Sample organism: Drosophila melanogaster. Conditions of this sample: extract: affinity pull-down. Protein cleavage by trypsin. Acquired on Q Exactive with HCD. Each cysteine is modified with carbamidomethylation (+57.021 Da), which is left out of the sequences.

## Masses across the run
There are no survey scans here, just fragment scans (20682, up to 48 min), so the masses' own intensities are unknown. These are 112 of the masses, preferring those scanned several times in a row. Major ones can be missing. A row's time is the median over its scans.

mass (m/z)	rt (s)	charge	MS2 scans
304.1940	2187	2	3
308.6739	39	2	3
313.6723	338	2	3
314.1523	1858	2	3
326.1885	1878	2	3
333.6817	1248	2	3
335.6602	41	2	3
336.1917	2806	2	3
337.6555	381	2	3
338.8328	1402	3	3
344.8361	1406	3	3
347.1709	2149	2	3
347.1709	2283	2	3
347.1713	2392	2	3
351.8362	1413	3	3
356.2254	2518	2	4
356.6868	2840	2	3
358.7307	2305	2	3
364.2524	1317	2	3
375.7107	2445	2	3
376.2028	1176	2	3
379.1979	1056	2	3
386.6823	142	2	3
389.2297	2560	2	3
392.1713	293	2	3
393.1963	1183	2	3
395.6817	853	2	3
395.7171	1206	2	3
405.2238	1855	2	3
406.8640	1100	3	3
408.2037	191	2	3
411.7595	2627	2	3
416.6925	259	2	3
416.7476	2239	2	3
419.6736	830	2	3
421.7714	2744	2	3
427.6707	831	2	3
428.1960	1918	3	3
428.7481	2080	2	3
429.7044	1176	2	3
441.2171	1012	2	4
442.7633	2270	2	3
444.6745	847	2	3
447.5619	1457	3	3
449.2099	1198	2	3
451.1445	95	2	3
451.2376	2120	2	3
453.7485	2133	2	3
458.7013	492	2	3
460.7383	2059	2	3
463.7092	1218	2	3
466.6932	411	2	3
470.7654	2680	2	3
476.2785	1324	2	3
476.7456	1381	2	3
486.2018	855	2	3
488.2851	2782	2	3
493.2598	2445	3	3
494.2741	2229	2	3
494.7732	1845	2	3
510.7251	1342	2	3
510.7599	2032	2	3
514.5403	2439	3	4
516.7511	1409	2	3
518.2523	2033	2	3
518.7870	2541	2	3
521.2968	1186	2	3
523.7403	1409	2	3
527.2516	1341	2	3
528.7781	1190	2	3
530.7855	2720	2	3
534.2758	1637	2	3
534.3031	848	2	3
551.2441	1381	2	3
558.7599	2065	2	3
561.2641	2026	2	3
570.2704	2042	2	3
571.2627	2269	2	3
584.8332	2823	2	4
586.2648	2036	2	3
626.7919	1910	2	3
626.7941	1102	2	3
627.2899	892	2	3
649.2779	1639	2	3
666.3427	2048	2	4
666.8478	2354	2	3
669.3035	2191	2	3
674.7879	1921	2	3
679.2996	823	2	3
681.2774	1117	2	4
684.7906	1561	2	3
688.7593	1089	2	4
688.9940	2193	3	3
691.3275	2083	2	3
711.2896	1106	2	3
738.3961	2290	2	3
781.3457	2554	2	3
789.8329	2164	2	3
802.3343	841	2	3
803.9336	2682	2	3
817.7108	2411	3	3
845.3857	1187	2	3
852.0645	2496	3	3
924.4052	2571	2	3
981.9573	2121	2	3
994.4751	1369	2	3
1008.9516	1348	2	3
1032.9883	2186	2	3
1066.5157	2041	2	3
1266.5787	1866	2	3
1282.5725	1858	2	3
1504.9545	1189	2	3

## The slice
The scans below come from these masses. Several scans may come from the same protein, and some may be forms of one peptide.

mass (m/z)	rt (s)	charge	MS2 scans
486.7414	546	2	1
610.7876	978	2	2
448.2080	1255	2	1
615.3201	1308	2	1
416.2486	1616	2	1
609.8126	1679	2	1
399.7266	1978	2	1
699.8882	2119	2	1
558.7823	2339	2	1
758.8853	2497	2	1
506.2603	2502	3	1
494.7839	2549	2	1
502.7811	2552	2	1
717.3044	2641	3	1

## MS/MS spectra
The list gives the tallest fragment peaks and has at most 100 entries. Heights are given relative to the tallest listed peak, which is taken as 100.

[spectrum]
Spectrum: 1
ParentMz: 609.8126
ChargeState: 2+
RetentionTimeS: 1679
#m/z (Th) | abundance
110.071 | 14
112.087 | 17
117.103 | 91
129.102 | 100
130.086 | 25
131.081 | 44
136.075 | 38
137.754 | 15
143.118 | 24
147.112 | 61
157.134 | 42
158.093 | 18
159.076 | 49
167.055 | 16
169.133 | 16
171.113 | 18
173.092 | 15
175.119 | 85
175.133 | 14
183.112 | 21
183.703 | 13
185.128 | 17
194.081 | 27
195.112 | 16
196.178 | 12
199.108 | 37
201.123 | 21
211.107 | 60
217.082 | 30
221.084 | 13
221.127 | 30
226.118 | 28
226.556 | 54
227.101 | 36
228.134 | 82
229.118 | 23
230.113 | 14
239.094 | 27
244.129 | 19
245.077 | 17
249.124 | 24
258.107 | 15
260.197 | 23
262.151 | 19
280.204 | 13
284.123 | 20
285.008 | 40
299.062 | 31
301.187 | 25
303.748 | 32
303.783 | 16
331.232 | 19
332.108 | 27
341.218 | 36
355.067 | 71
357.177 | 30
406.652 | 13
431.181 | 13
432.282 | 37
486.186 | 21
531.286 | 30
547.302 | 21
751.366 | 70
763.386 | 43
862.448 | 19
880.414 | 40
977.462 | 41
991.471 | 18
Rank 1: VQEVSEDTALK, 0.99
Source protein: Ubiquitin carboxyl-terminal hydrolase 16/45 (Usp16-45, Q9W4C3)
Ion assignments:
y1	147.112
y2	260.197
y3	331.232
y4	432.282
y5	547.302
y7	763.386
y8	862.448
b2	228.134
b3	357.177
y1-H2O	129.102
y1-NH3	130.086
b2-NH3	211.107

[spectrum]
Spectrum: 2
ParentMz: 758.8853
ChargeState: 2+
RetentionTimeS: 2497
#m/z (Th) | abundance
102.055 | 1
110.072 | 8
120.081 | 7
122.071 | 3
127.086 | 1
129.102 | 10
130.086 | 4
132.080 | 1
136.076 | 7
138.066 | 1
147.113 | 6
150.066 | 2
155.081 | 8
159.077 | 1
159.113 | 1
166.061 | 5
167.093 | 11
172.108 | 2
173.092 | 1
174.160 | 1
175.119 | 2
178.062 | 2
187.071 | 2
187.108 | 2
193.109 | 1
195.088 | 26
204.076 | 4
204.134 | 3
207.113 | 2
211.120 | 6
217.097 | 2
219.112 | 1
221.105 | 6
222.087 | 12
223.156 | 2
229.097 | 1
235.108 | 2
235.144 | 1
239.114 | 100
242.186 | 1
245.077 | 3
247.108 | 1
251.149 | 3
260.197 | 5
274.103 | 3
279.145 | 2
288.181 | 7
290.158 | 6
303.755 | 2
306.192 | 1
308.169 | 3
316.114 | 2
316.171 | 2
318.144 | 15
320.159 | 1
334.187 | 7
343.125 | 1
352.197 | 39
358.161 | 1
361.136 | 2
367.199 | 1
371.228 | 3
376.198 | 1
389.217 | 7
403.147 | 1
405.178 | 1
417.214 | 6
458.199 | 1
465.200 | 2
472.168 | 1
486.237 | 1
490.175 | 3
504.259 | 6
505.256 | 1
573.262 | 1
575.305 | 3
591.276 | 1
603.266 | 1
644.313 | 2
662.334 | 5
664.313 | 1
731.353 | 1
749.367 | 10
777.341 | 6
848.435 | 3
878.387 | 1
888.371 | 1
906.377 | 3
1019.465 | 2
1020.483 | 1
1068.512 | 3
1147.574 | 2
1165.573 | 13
Rank 1: THLPGYVSSADELK, 0.99
Source protein: Peroxiredoxin-5 (Prx5, Q960M4)
Ion assignments:
y1	147.113
y2	260.197
y5	575.305
y6	662.334
y7	749.367
y8	848.435
y10	1068.512
y11	1165.573
b2	239.114
b3	352.197
y1-H2O	129.102
y1-NH3	130.086
y2-H2O	242.186
y3-H2O	371.228
y7-H2O	731.353
b2-H2O	221.105
b3-H2O	334.187
a2	211.120
internal PG-CO	127.086
internal PG	155.081
internal SA	159.077
internal VS-CO	159.113
internal AD	187.071
internal VS	187.108
internal HL-CO	223.156
internal DE	245.077
internal HL	251.149
internal SAD	274.103
internal ADE	316.114
internal PGY	318.144
internal GYV	320.159
internal DEL	358.161
internal SSAD	361.136
internal SADE	403.147
internal PGYV	417.214
internal PGYVSS	591.276
immonium E	102.055
immonium H	110.072
immonium Y	136.076

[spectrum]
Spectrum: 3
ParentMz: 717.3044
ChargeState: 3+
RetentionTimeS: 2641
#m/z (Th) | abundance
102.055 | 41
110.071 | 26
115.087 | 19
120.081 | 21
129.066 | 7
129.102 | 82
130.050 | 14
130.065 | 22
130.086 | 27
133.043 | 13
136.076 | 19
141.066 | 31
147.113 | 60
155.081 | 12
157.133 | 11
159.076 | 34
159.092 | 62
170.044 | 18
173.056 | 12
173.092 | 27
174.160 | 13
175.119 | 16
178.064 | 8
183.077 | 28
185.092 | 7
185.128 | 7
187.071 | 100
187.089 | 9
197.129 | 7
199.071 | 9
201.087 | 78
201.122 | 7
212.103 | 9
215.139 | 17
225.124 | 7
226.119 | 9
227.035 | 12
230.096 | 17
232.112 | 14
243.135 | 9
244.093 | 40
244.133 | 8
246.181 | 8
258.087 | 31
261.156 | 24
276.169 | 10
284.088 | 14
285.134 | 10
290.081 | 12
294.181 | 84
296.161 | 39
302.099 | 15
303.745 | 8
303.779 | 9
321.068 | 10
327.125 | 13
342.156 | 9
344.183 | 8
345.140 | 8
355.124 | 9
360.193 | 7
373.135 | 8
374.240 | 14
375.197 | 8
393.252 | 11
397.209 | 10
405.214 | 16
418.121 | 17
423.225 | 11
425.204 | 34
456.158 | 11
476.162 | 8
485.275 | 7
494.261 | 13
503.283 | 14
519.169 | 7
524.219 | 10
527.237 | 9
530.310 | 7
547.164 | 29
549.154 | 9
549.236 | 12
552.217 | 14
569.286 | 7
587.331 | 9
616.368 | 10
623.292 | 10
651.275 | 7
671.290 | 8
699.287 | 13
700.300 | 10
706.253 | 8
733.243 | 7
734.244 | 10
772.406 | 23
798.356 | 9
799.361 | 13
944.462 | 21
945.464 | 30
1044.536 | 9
Rank 1: ADGEPCCEWVGDGGAGHFVK at M+2, 0.99
Source protein: 6-phosphogluconate dehydrogenase, decarboxylating (Pgd, P41572)
Ion assignments:
y1	147.113
y2	246.181
y3	393.252
y3^2+	197.129
y4	530.310
y5	587.331
y8	772.406
y10	944.462
b2	187.071
b3	244.093
b4	373.135
y1-H2O	129.102
y1-NH3	130.086
b4-H2O	355.124
a2	159.076
a4	345.140
internal DGE-H2O	284.088
internal DGE	302.099
internal GHF	342.156
internal PCC	418.121
internal CEW	476.162
internal EPCC	547.164
internal PCCEW	733.243
immonium E	102.055
immonium H	110.071
immonium F	120.081
immonium C(cam)	133.043
immonium W	159.092
internal PCCEW M+1	734.244
y10 M+1	945.464

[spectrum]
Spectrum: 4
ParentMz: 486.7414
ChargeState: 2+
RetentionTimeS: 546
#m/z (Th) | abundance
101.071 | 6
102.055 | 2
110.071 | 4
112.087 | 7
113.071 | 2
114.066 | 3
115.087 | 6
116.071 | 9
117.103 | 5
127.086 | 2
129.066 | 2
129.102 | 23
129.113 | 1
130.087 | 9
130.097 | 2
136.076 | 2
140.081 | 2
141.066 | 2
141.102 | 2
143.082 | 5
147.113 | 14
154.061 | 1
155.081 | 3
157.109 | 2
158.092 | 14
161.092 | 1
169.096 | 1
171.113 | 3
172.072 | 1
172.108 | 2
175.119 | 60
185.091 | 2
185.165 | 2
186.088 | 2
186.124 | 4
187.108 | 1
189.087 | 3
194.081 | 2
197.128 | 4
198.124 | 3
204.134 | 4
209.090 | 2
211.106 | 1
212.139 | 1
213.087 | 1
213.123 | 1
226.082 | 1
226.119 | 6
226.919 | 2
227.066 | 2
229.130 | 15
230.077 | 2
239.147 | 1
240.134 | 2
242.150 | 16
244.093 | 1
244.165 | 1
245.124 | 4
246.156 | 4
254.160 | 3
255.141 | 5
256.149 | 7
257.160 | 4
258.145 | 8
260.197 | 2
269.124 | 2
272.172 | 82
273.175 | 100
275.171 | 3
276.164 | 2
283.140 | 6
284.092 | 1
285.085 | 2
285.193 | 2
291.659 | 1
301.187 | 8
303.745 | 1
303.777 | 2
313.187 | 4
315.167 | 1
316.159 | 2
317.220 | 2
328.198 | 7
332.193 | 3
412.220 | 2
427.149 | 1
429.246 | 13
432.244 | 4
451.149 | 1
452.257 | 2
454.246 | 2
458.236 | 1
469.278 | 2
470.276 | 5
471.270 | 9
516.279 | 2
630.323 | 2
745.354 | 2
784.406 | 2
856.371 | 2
Rank 1: VQDNSPGQK, 0.90
Source protein: Grasp65 (Grasp65, Q9VW57)
Ion assignments:
y1	147.113
y2	275.171
y3	332.193
y4	429.246
y5	516.279
y6	630.323
y7	745.354
y1-H2O	129.102
y1-NH3	130.087
y2-H2O	257.160
y2-NH3	258.145
y4-NH3	412.220
y8-NH3	856.371
b2-NH3	211.106
a3	315.167
immonium Q	101.071

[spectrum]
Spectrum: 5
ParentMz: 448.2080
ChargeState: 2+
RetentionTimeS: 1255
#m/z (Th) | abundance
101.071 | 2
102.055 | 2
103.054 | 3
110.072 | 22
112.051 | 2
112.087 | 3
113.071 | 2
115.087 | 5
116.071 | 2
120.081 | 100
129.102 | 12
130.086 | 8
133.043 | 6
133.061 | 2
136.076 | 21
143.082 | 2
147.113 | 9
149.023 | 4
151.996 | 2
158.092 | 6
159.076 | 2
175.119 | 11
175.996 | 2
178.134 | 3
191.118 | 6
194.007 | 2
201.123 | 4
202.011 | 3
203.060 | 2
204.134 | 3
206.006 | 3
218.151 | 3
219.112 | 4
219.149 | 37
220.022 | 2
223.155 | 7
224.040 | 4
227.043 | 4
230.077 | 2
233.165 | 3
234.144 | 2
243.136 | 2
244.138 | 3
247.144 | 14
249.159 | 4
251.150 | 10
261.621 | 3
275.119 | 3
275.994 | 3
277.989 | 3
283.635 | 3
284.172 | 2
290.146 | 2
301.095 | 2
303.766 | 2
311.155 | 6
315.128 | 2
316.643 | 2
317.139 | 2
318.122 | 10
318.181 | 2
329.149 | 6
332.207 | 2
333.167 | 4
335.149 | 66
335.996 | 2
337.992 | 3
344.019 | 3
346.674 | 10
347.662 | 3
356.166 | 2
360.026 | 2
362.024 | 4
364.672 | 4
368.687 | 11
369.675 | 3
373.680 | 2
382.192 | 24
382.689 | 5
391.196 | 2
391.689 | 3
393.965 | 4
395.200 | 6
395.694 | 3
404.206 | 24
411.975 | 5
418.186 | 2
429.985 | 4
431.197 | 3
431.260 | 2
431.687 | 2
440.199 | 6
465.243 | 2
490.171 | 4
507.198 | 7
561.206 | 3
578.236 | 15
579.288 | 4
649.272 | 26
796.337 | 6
Rank 1: VFAAGDCR, 0.99
Source protein: Glutamate synthase [NADH] (Glts, M9NFH8)
Ion assignments:
y1	175.119
y2	335.149
y4	507.198
y5	578.236
y6	649.272
y7	796.337
b2	247.144
b3	318.181
y1-NH3	158.092
y2-H2O	317.139
y2-NH3	318.122
y4-NH3	490.171
y5-NH3	561.206
a2	219.149
internal AA-CO	115.087
internal AA	143.082
internal FA-CO	191.118
internal FA	219.112
internal AAGD	315.128
immonium R-NH3	112.087
immonium F	120.081
immonium C(cam)	133.043

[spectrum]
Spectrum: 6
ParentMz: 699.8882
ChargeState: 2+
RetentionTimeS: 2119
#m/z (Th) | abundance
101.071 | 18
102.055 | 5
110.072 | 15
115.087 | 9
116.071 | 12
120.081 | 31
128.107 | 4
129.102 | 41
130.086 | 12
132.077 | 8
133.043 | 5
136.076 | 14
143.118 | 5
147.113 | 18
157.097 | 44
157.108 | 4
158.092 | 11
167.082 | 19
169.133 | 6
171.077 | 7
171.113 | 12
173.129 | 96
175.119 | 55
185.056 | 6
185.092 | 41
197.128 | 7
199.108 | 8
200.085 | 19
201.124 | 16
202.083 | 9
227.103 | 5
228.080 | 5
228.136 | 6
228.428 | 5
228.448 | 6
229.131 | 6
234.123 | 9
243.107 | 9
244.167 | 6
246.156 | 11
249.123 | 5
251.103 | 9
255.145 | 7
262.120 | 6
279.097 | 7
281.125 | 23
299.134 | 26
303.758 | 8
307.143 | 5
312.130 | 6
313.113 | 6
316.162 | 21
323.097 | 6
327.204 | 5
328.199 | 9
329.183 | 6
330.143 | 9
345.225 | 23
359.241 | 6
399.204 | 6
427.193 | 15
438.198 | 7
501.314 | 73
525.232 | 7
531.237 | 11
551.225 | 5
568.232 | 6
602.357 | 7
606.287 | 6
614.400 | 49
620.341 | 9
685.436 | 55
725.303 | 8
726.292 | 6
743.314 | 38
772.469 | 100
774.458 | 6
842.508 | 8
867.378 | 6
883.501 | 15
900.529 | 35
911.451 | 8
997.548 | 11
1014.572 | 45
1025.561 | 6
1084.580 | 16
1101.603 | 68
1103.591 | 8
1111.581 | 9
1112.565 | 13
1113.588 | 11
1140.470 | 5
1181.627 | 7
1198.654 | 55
Rank 1: TVPSNQSAIGVVAR, 0.99
Source protein: Glutamate synthase [NADH] (Glts, M9NFH8)
Ion assignments:
y1	175.119
y2	246.156
y3	345.225
y5	501.314
y6	614.400
y7	685.436
y8	772.469
y9	900.529
y10	1014.572
y11	1101.603
y12	1198.654
b2	201.124
y1-H2O	157.108
y1-NH3	158.092
y2-NH3	229.131
y3-NH3	328.199
y9-NH3	883.501
y10-NH3	997.548
y11-NH3	1084.580
y12-NH3	1181.627
a2	173.129
internal GV-CO	129.102
internal IG-CO	143.118
internal GV	157.097
internal PS-H2O	167.082
internal VP-CO	169.133
internal IG	171.113
internal PS	185.092
internal VP	197.128
internal SN	202.083
internal NQ	243.107
internal PSN-H2O	281.125
internal PSN	299.134
internal SNQ-H2O	312.130
internal GVVA	327.204
internal SAIG	329.183
internal SNQ	330.143
internal PSNQ	427.193
immonium Q	101.071

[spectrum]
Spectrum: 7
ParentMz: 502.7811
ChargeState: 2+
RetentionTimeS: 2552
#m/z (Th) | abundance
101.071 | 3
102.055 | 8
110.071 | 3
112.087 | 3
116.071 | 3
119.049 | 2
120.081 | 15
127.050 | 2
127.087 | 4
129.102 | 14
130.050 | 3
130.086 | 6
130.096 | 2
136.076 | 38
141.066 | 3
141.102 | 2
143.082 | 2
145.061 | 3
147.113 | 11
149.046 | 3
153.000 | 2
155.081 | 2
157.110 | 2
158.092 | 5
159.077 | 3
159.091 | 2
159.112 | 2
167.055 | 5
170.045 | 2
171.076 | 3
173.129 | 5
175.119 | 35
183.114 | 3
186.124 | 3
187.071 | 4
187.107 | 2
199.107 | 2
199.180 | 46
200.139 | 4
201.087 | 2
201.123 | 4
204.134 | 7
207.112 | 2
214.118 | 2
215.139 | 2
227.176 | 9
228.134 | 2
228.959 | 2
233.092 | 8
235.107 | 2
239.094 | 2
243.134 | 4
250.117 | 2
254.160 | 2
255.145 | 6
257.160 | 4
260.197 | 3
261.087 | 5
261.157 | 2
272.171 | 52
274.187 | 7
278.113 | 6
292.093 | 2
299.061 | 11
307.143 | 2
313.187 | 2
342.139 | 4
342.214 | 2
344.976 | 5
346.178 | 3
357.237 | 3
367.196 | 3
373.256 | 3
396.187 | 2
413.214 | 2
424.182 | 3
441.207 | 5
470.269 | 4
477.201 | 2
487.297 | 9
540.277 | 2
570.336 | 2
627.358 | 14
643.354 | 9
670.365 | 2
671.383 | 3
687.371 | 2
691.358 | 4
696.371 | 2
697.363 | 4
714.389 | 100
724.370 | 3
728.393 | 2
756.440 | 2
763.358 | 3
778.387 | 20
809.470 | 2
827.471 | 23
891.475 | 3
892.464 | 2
Rank 1: ILSGM[+15.9949]NVVR, 0.99
Source protein: Peptidyl-prolyl cis-trans isomerase (Dmel\CG2852, Q9W227)
Ion assignments:
y1	175.119
y2	274.187
y3	373.256
y4	487.297
y6	691.358
y6^2+	346.178
y7	778.387
y8	891.475
b2	227.176
y1-H2O	157.110
y1-NH3	158.092
y2-NH3	257.160
y4-NH3	470.269
y5-CH4SO	570.336
y6-CH4SO	627.358
y7-CH4SO	714.389
y8-CH4SO	827.471
a2	199.180
internal NVV	313.187
immonium R-NH3	112.087

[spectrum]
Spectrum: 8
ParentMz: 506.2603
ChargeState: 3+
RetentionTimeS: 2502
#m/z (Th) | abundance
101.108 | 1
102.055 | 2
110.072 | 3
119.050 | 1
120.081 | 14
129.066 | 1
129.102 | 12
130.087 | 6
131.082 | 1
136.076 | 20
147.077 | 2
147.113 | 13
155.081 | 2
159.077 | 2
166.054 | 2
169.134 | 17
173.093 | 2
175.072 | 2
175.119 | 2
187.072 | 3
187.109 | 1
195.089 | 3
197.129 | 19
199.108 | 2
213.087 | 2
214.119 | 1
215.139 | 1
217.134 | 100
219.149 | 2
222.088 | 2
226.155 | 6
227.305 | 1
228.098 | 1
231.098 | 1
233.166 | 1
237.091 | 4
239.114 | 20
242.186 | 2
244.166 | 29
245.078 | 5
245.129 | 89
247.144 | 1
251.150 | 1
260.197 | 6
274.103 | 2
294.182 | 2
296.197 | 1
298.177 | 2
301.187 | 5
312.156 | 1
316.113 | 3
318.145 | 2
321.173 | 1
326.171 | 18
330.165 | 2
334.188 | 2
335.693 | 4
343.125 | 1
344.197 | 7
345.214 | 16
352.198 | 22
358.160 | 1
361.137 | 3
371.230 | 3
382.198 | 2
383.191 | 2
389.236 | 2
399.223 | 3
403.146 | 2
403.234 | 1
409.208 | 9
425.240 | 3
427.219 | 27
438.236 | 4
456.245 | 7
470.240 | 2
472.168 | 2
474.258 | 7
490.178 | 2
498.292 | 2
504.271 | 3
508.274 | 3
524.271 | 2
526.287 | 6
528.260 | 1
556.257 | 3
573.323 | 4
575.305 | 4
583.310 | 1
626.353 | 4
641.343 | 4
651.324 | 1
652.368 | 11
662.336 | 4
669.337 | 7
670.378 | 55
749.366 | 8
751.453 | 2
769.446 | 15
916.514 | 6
The same neutral mass as scan 2, at another charge and at about the same time. The peaks in common include scan 2's b2, b3, y1, y2, y5, y6 and y7.
Rank 1: THLPGYVSSADELK, 0.99
Source protein: Peroxiredoxin-5 (Prx5, Q960M4)
Ion assignments:
y1	147.113
y2	260.197
y3	389.236
y4	504.271
y5	575.305
y6	662.336
y7	749.366
b2	239.114
b3	352.198
b6	669.337
y1-H2O	129.102
y1-NH3	130.087
y2-H2O	242.186
y3-H2O	371.230
b3-H2O	334.188
b6-H2O	651.324
a6	641.343
immonium K	101.108
immonium E	102.055
immonium H	110.072
immonium Y	136.076

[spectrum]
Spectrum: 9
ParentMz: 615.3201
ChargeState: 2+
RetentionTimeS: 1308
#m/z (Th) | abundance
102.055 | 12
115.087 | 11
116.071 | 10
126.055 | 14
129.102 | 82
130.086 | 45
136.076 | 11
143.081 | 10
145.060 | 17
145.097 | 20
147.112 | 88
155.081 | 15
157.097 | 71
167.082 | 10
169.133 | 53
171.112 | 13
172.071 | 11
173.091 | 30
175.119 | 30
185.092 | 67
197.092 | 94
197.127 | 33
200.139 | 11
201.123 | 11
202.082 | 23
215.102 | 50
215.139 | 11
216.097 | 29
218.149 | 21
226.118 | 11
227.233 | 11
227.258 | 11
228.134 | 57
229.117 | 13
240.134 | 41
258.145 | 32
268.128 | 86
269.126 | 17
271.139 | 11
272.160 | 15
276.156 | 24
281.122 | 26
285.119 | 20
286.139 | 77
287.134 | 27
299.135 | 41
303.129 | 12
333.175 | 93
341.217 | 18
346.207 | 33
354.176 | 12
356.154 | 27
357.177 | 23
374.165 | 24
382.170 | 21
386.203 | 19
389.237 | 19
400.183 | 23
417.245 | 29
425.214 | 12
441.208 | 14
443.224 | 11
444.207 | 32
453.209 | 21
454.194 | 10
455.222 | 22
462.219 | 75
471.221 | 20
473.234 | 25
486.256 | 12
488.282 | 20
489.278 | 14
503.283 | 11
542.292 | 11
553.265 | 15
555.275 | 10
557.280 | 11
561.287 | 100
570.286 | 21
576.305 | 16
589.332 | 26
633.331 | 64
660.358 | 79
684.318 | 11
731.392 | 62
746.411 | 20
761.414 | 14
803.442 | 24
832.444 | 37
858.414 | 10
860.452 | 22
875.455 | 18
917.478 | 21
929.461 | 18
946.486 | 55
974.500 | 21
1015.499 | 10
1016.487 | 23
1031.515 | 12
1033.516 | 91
Rank 1: VPSNTAVVEGEK, 0.99
Source protein: Basigin, isoform G (Bsg, Q7KTJ7)
Ion assignments:
y1	147.112
y2	276.156
y3	333.175
y4	462.219
y5	561.287
y6	660.358
y7	731.392
y8	832.444
y9	946.486
y10	1033.516
b2	197.127
b6	570.286
y1-H2O	129.102
y1-NH3	130.086
y2-H2O	258.145
y4-H2O	444.207
y9-NH3	929.461
y10-H2O	1015.499
y10-NH3	1016.487
y11-NH3^2+	557.280
b6-NH3	553.265
a2	169.133
a6	542.292
internal VEG-H2O	268.128
internal NTA-H2O	269.126
internal TAV	272.160
internal PSN-H2O	281.122
internal SNT-H2O	285.119
internal VEG	286.139
internal NTA	287.134
internal PSN	299.135
internal SNT	303.129
internal SNTA	374.165
internal NTAV	386.203
internal PSNT	400.183
internal PSNTA	471.221
immonium E	102.055

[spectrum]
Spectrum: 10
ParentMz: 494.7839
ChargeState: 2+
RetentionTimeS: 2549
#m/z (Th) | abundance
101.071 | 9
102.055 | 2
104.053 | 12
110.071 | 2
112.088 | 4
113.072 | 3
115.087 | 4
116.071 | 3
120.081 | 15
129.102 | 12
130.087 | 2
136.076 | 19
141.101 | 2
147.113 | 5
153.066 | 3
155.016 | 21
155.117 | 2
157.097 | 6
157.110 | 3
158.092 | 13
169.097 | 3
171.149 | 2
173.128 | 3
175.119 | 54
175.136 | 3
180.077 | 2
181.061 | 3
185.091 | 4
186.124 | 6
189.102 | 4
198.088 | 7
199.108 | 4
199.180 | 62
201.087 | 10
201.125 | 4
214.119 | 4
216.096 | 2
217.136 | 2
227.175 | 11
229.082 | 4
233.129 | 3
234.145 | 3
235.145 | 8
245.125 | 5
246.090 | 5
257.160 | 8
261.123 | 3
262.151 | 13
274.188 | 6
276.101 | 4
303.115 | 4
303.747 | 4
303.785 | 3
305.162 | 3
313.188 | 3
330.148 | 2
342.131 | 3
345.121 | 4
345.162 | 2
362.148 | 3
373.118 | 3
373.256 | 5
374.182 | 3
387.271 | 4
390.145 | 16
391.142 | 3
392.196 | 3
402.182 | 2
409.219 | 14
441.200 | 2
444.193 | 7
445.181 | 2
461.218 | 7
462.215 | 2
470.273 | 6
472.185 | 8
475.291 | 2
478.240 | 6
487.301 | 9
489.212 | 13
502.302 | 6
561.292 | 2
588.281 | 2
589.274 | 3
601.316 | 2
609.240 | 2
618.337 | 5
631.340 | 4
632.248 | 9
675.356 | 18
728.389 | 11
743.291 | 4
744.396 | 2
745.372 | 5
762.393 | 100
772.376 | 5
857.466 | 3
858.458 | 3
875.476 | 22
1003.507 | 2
Against scan 7, this peptide measures about 15.99 Da lighter. Shared peaks include scan 7's b2, y1, y2, y3 and y4. Shifted by that mass: that scan's y6 to 675.356, y7 to 762.393, y8 to 875.476.
Rank 1: ILSGMNVVR, 0.99
Source protein: Peptidyl-prolyl cis-trans isomerase (Dmel\CG2852, Q9W227)
Ion assignments:
y1	175.119
y2	274.188
y3	373.256
y4	487.301
y5	618.337
y6	675.356
y7	762.393
y8	875.476
b2	227.175
y1-H2O	157.110
y1-NH3	158.092
y2-NH3	257.160
y4-NH3	470.273
y5-NH3	601.316
y7-NH3	745.372
y8-H2O	857.466
y8-NH3	858.458
a2	199.180
internal LS-CO	173.128
internal NV-CO	186.124
internal LS	201.125
internal NV	214.119
internal MN	246.090
internal SGM	276.101
internal NVV	313.188
internal SGMN	390.145
internal GMNV	402.182
immonium M	104.053
immonium R-NH3	112.088

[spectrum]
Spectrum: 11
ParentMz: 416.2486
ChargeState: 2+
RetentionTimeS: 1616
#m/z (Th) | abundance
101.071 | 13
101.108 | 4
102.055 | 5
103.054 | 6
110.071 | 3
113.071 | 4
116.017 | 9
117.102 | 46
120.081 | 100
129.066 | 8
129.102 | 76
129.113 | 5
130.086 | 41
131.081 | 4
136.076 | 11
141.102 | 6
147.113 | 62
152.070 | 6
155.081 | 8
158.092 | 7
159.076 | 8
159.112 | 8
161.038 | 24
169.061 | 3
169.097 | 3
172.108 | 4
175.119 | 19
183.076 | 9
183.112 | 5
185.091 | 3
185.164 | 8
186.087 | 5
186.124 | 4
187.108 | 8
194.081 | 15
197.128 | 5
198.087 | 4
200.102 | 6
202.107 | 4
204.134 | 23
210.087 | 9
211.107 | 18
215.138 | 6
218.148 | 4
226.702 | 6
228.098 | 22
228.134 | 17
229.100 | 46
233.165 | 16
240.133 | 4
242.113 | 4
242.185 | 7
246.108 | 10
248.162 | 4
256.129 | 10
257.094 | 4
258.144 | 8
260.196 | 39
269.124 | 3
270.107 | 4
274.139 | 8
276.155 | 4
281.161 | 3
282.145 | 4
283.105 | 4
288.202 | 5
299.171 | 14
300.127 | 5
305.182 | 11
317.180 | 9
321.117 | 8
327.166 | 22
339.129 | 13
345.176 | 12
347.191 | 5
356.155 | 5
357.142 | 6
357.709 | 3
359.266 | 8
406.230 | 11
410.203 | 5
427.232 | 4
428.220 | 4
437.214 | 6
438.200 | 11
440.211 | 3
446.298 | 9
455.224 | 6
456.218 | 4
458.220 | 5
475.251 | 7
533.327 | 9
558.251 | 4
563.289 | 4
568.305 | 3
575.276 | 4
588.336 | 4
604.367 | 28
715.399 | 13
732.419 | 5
Rank 1: VQASSVLK, 0.99
Source protein: 6-phosphogluconate dehydrogenase, decarboxylating (Pgd, P41572)
Ion assignments:
y1	147.113
y2	260.196
y3	359.266
y4	446.298
y5	533.327
y6	604.367
y7	732.419
b2	228.134
b3	299.171
y1-H2O	129.102
y1-NH3	130.086
y2-H2O	242.185
y4-NH3^2+	215.138
y7-NH3	715.399
y7-H2O^2+	357.709
b2-NH3	211.107
b3-H2O	281.161
b3-NH3	282.145
b5-H2O	455.224
internal ASS-H2O	228.098
internal ASS	246.108
internal SSV-H2O	256.129
internal SSV	274.139
internal ASSV	345.176
immonium Q	101.071
immonium K	101.108

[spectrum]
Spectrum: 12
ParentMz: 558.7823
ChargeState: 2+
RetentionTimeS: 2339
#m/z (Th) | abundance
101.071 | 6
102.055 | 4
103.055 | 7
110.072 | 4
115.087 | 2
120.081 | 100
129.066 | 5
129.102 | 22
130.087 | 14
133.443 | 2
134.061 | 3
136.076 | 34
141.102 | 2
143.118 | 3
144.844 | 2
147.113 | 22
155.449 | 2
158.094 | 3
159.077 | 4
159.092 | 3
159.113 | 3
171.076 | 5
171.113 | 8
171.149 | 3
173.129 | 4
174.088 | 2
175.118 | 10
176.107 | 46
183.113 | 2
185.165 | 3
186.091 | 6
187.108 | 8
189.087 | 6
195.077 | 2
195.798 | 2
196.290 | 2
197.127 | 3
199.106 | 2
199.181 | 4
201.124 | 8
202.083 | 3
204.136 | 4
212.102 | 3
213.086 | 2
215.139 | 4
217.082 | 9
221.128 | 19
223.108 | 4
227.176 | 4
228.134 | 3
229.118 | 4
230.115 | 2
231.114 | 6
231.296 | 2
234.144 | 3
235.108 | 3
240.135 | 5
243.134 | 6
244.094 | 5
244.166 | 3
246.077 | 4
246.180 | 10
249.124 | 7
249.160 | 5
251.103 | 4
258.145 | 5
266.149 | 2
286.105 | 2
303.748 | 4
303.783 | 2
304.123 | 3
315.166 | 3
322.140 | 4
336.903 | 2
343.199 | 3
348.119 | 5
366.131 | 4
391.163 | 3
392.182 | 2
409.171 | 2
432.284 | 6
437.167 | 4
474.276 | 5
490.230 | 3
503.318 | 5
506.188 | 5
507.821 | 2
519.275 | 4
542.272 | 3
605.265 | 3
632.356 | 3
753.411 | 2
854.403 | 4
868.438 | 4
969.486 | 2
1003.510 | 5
Rank 1: FTDSYASVVK, 0.99
Source protein: CTP synthase (Ctps, Q9VUL1)
Ion assignments:
y1	147.113
y2	246.180
y4	432.284
y5	503.318
y7	753.411
y8	868.438
y9	969.486
b2	249.124
y1-H2O	129.102
y1-NH3	130.087
b2-H2O	231.114
a2	221.128
internal ASV-H2O	240.135
internal ASV	258.145
internal SYA	322.140
internal DSY-H2O	348.119
internal DSY	366.131
internal SYAS	409.171
internal DSYA	437.167
immonium F	120.081
immonium Y	136.076

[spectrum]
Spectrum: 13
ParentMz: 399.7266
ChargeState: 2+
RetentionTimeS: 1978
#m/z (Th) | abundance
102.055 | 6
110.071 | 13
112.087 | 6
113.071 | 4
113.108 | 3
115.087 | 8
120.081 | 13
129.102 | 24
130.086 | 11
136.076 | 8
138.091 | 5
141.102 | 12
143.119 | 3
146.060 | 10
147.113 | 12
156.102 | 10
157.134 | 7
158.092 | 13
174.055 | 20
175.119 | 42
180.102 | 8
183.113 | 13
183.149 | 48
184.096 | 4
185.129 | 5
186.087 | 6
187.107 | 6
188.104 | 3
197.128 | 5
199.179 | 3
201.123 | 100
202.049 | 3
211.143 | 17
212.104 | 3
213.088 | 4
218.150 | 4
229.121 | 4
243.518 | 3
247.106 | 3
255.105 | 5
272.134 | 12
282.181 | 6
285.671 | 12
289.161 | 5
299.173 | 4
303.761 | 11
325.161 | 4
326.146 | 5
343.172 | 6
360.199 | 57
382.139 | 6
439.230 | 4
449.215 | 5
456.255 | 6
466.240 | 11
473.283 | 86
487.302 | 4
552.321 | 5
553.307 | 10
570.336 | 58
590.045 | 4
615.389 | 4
Rank 1: DLPLANR, 0.85
Source protein: Glutamate synthase [NADH] (Glts, M9NFH8)
Ion assignments:
y1	175.119
y2	289.161
y3	360.199
y4	473.283
y5	570.336
y5^2+	285.671
b2	229.121
y1-NH3	158.092
y2-NH3	272.134
y3-NH3	343.172
y4-NH3	456.255
y5-NH3	553.307
a2	201.123
internal LA-CO	157.134
internal LP-CO	183.149
internal LA	185.129
internal AN	186.087
internal LP	211.143
internal PLA	282.181
internal LAN	299.173
immonium R-NH3	112.087

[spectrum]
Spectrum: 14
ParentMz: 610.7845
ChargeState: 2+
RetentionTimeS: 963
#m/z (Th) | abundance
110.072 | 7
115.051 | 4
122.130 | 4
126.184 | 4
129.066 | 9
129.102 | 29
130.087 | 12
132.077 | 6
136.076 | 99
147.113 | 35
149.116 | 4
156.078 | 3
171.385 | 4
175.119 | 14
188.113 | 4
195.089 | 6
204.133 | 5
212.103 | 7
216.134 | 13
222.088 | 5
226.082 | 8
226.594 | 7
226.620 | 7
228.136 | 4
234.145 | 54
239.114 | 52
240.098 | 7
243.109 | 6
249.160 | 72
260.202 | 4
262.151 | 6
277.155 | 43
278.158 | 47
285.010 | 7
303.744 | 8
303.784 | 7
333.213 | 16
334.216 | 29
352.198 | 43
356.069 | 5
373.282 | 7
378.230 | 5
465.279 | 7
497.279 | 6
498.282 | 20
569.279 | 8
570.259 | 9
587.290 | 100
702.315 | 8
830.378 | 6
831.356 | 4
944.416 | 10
Rank 1: YLNQDPNNSR, 0.99
Source protein: Glutamate synthase [NADH] (Glts, M9NFH8)
Ion assignments:
y1	175.119
y2	262.151
y5	587.290
y6	702.315
y7	830.378
y8	944.416
b2	277.155
y5-H2O	569.279
y5-NH3	570.259
a2	249.160
internal PN	212.103
internal LN	228.136
internal NQ	243.109
immonium Y	136.076

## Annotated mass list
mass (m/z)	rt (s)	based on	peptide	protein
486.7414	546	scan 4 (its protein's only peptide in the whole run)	VQDNSPGQK	Grasp65 (rests on one peptide)
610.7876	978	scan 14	YLNQDPNNSR	Glts
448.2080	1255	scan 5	VFAAGDCR	Glts
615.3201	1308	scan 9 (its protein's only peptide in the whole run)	VPSNTAVVEGEK	Bsg (rests on one peptide)
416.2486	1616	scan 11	VQASSVLK	Pgd
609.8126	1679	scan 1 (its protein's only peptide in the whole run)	VQEVSEDTALK	Usp16-45 (rests on one peptide)
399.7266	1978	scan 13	DLPLANR	Glts
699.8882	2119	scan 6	TVPSNQSAIGVVAR	Glts
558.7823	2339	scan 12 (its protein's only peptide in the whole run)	FTDSYASVVK	Ctps (rests on one peptide)
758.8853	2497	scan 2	THLPGYVSSADELK	Prx5
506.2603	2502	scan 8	THLPGYVSSADELK	Prx5
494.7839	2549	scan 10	ILSGMNVVR	Peptidyl-prolyl cis-trans isomerase (Q9W227)
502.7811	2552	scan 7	ILSGM[+15.9949]NVVR	Peptidyl-prolyl cis-trans isomerase (Q9W227)
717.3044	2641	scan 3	ADGEPCCEWVGDGGAGHFVK at M+2	Pgd

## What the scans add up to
- Scans 3 and 11: 2 peptides of 6-phosphogluconate dehydrogenase, decarboxylating (Pgd, P41572). These scans cover residues 165-184 and 296-303 of its 481 residues.
- Scans 5, 6, 13 and 14: 4 peptides of Glutamate synthase [NADH] (Glts, M9NFH8). These scans cover residues 194-207, 995-1004, 1867-1873 and 2067-2074 of its 2115 residues.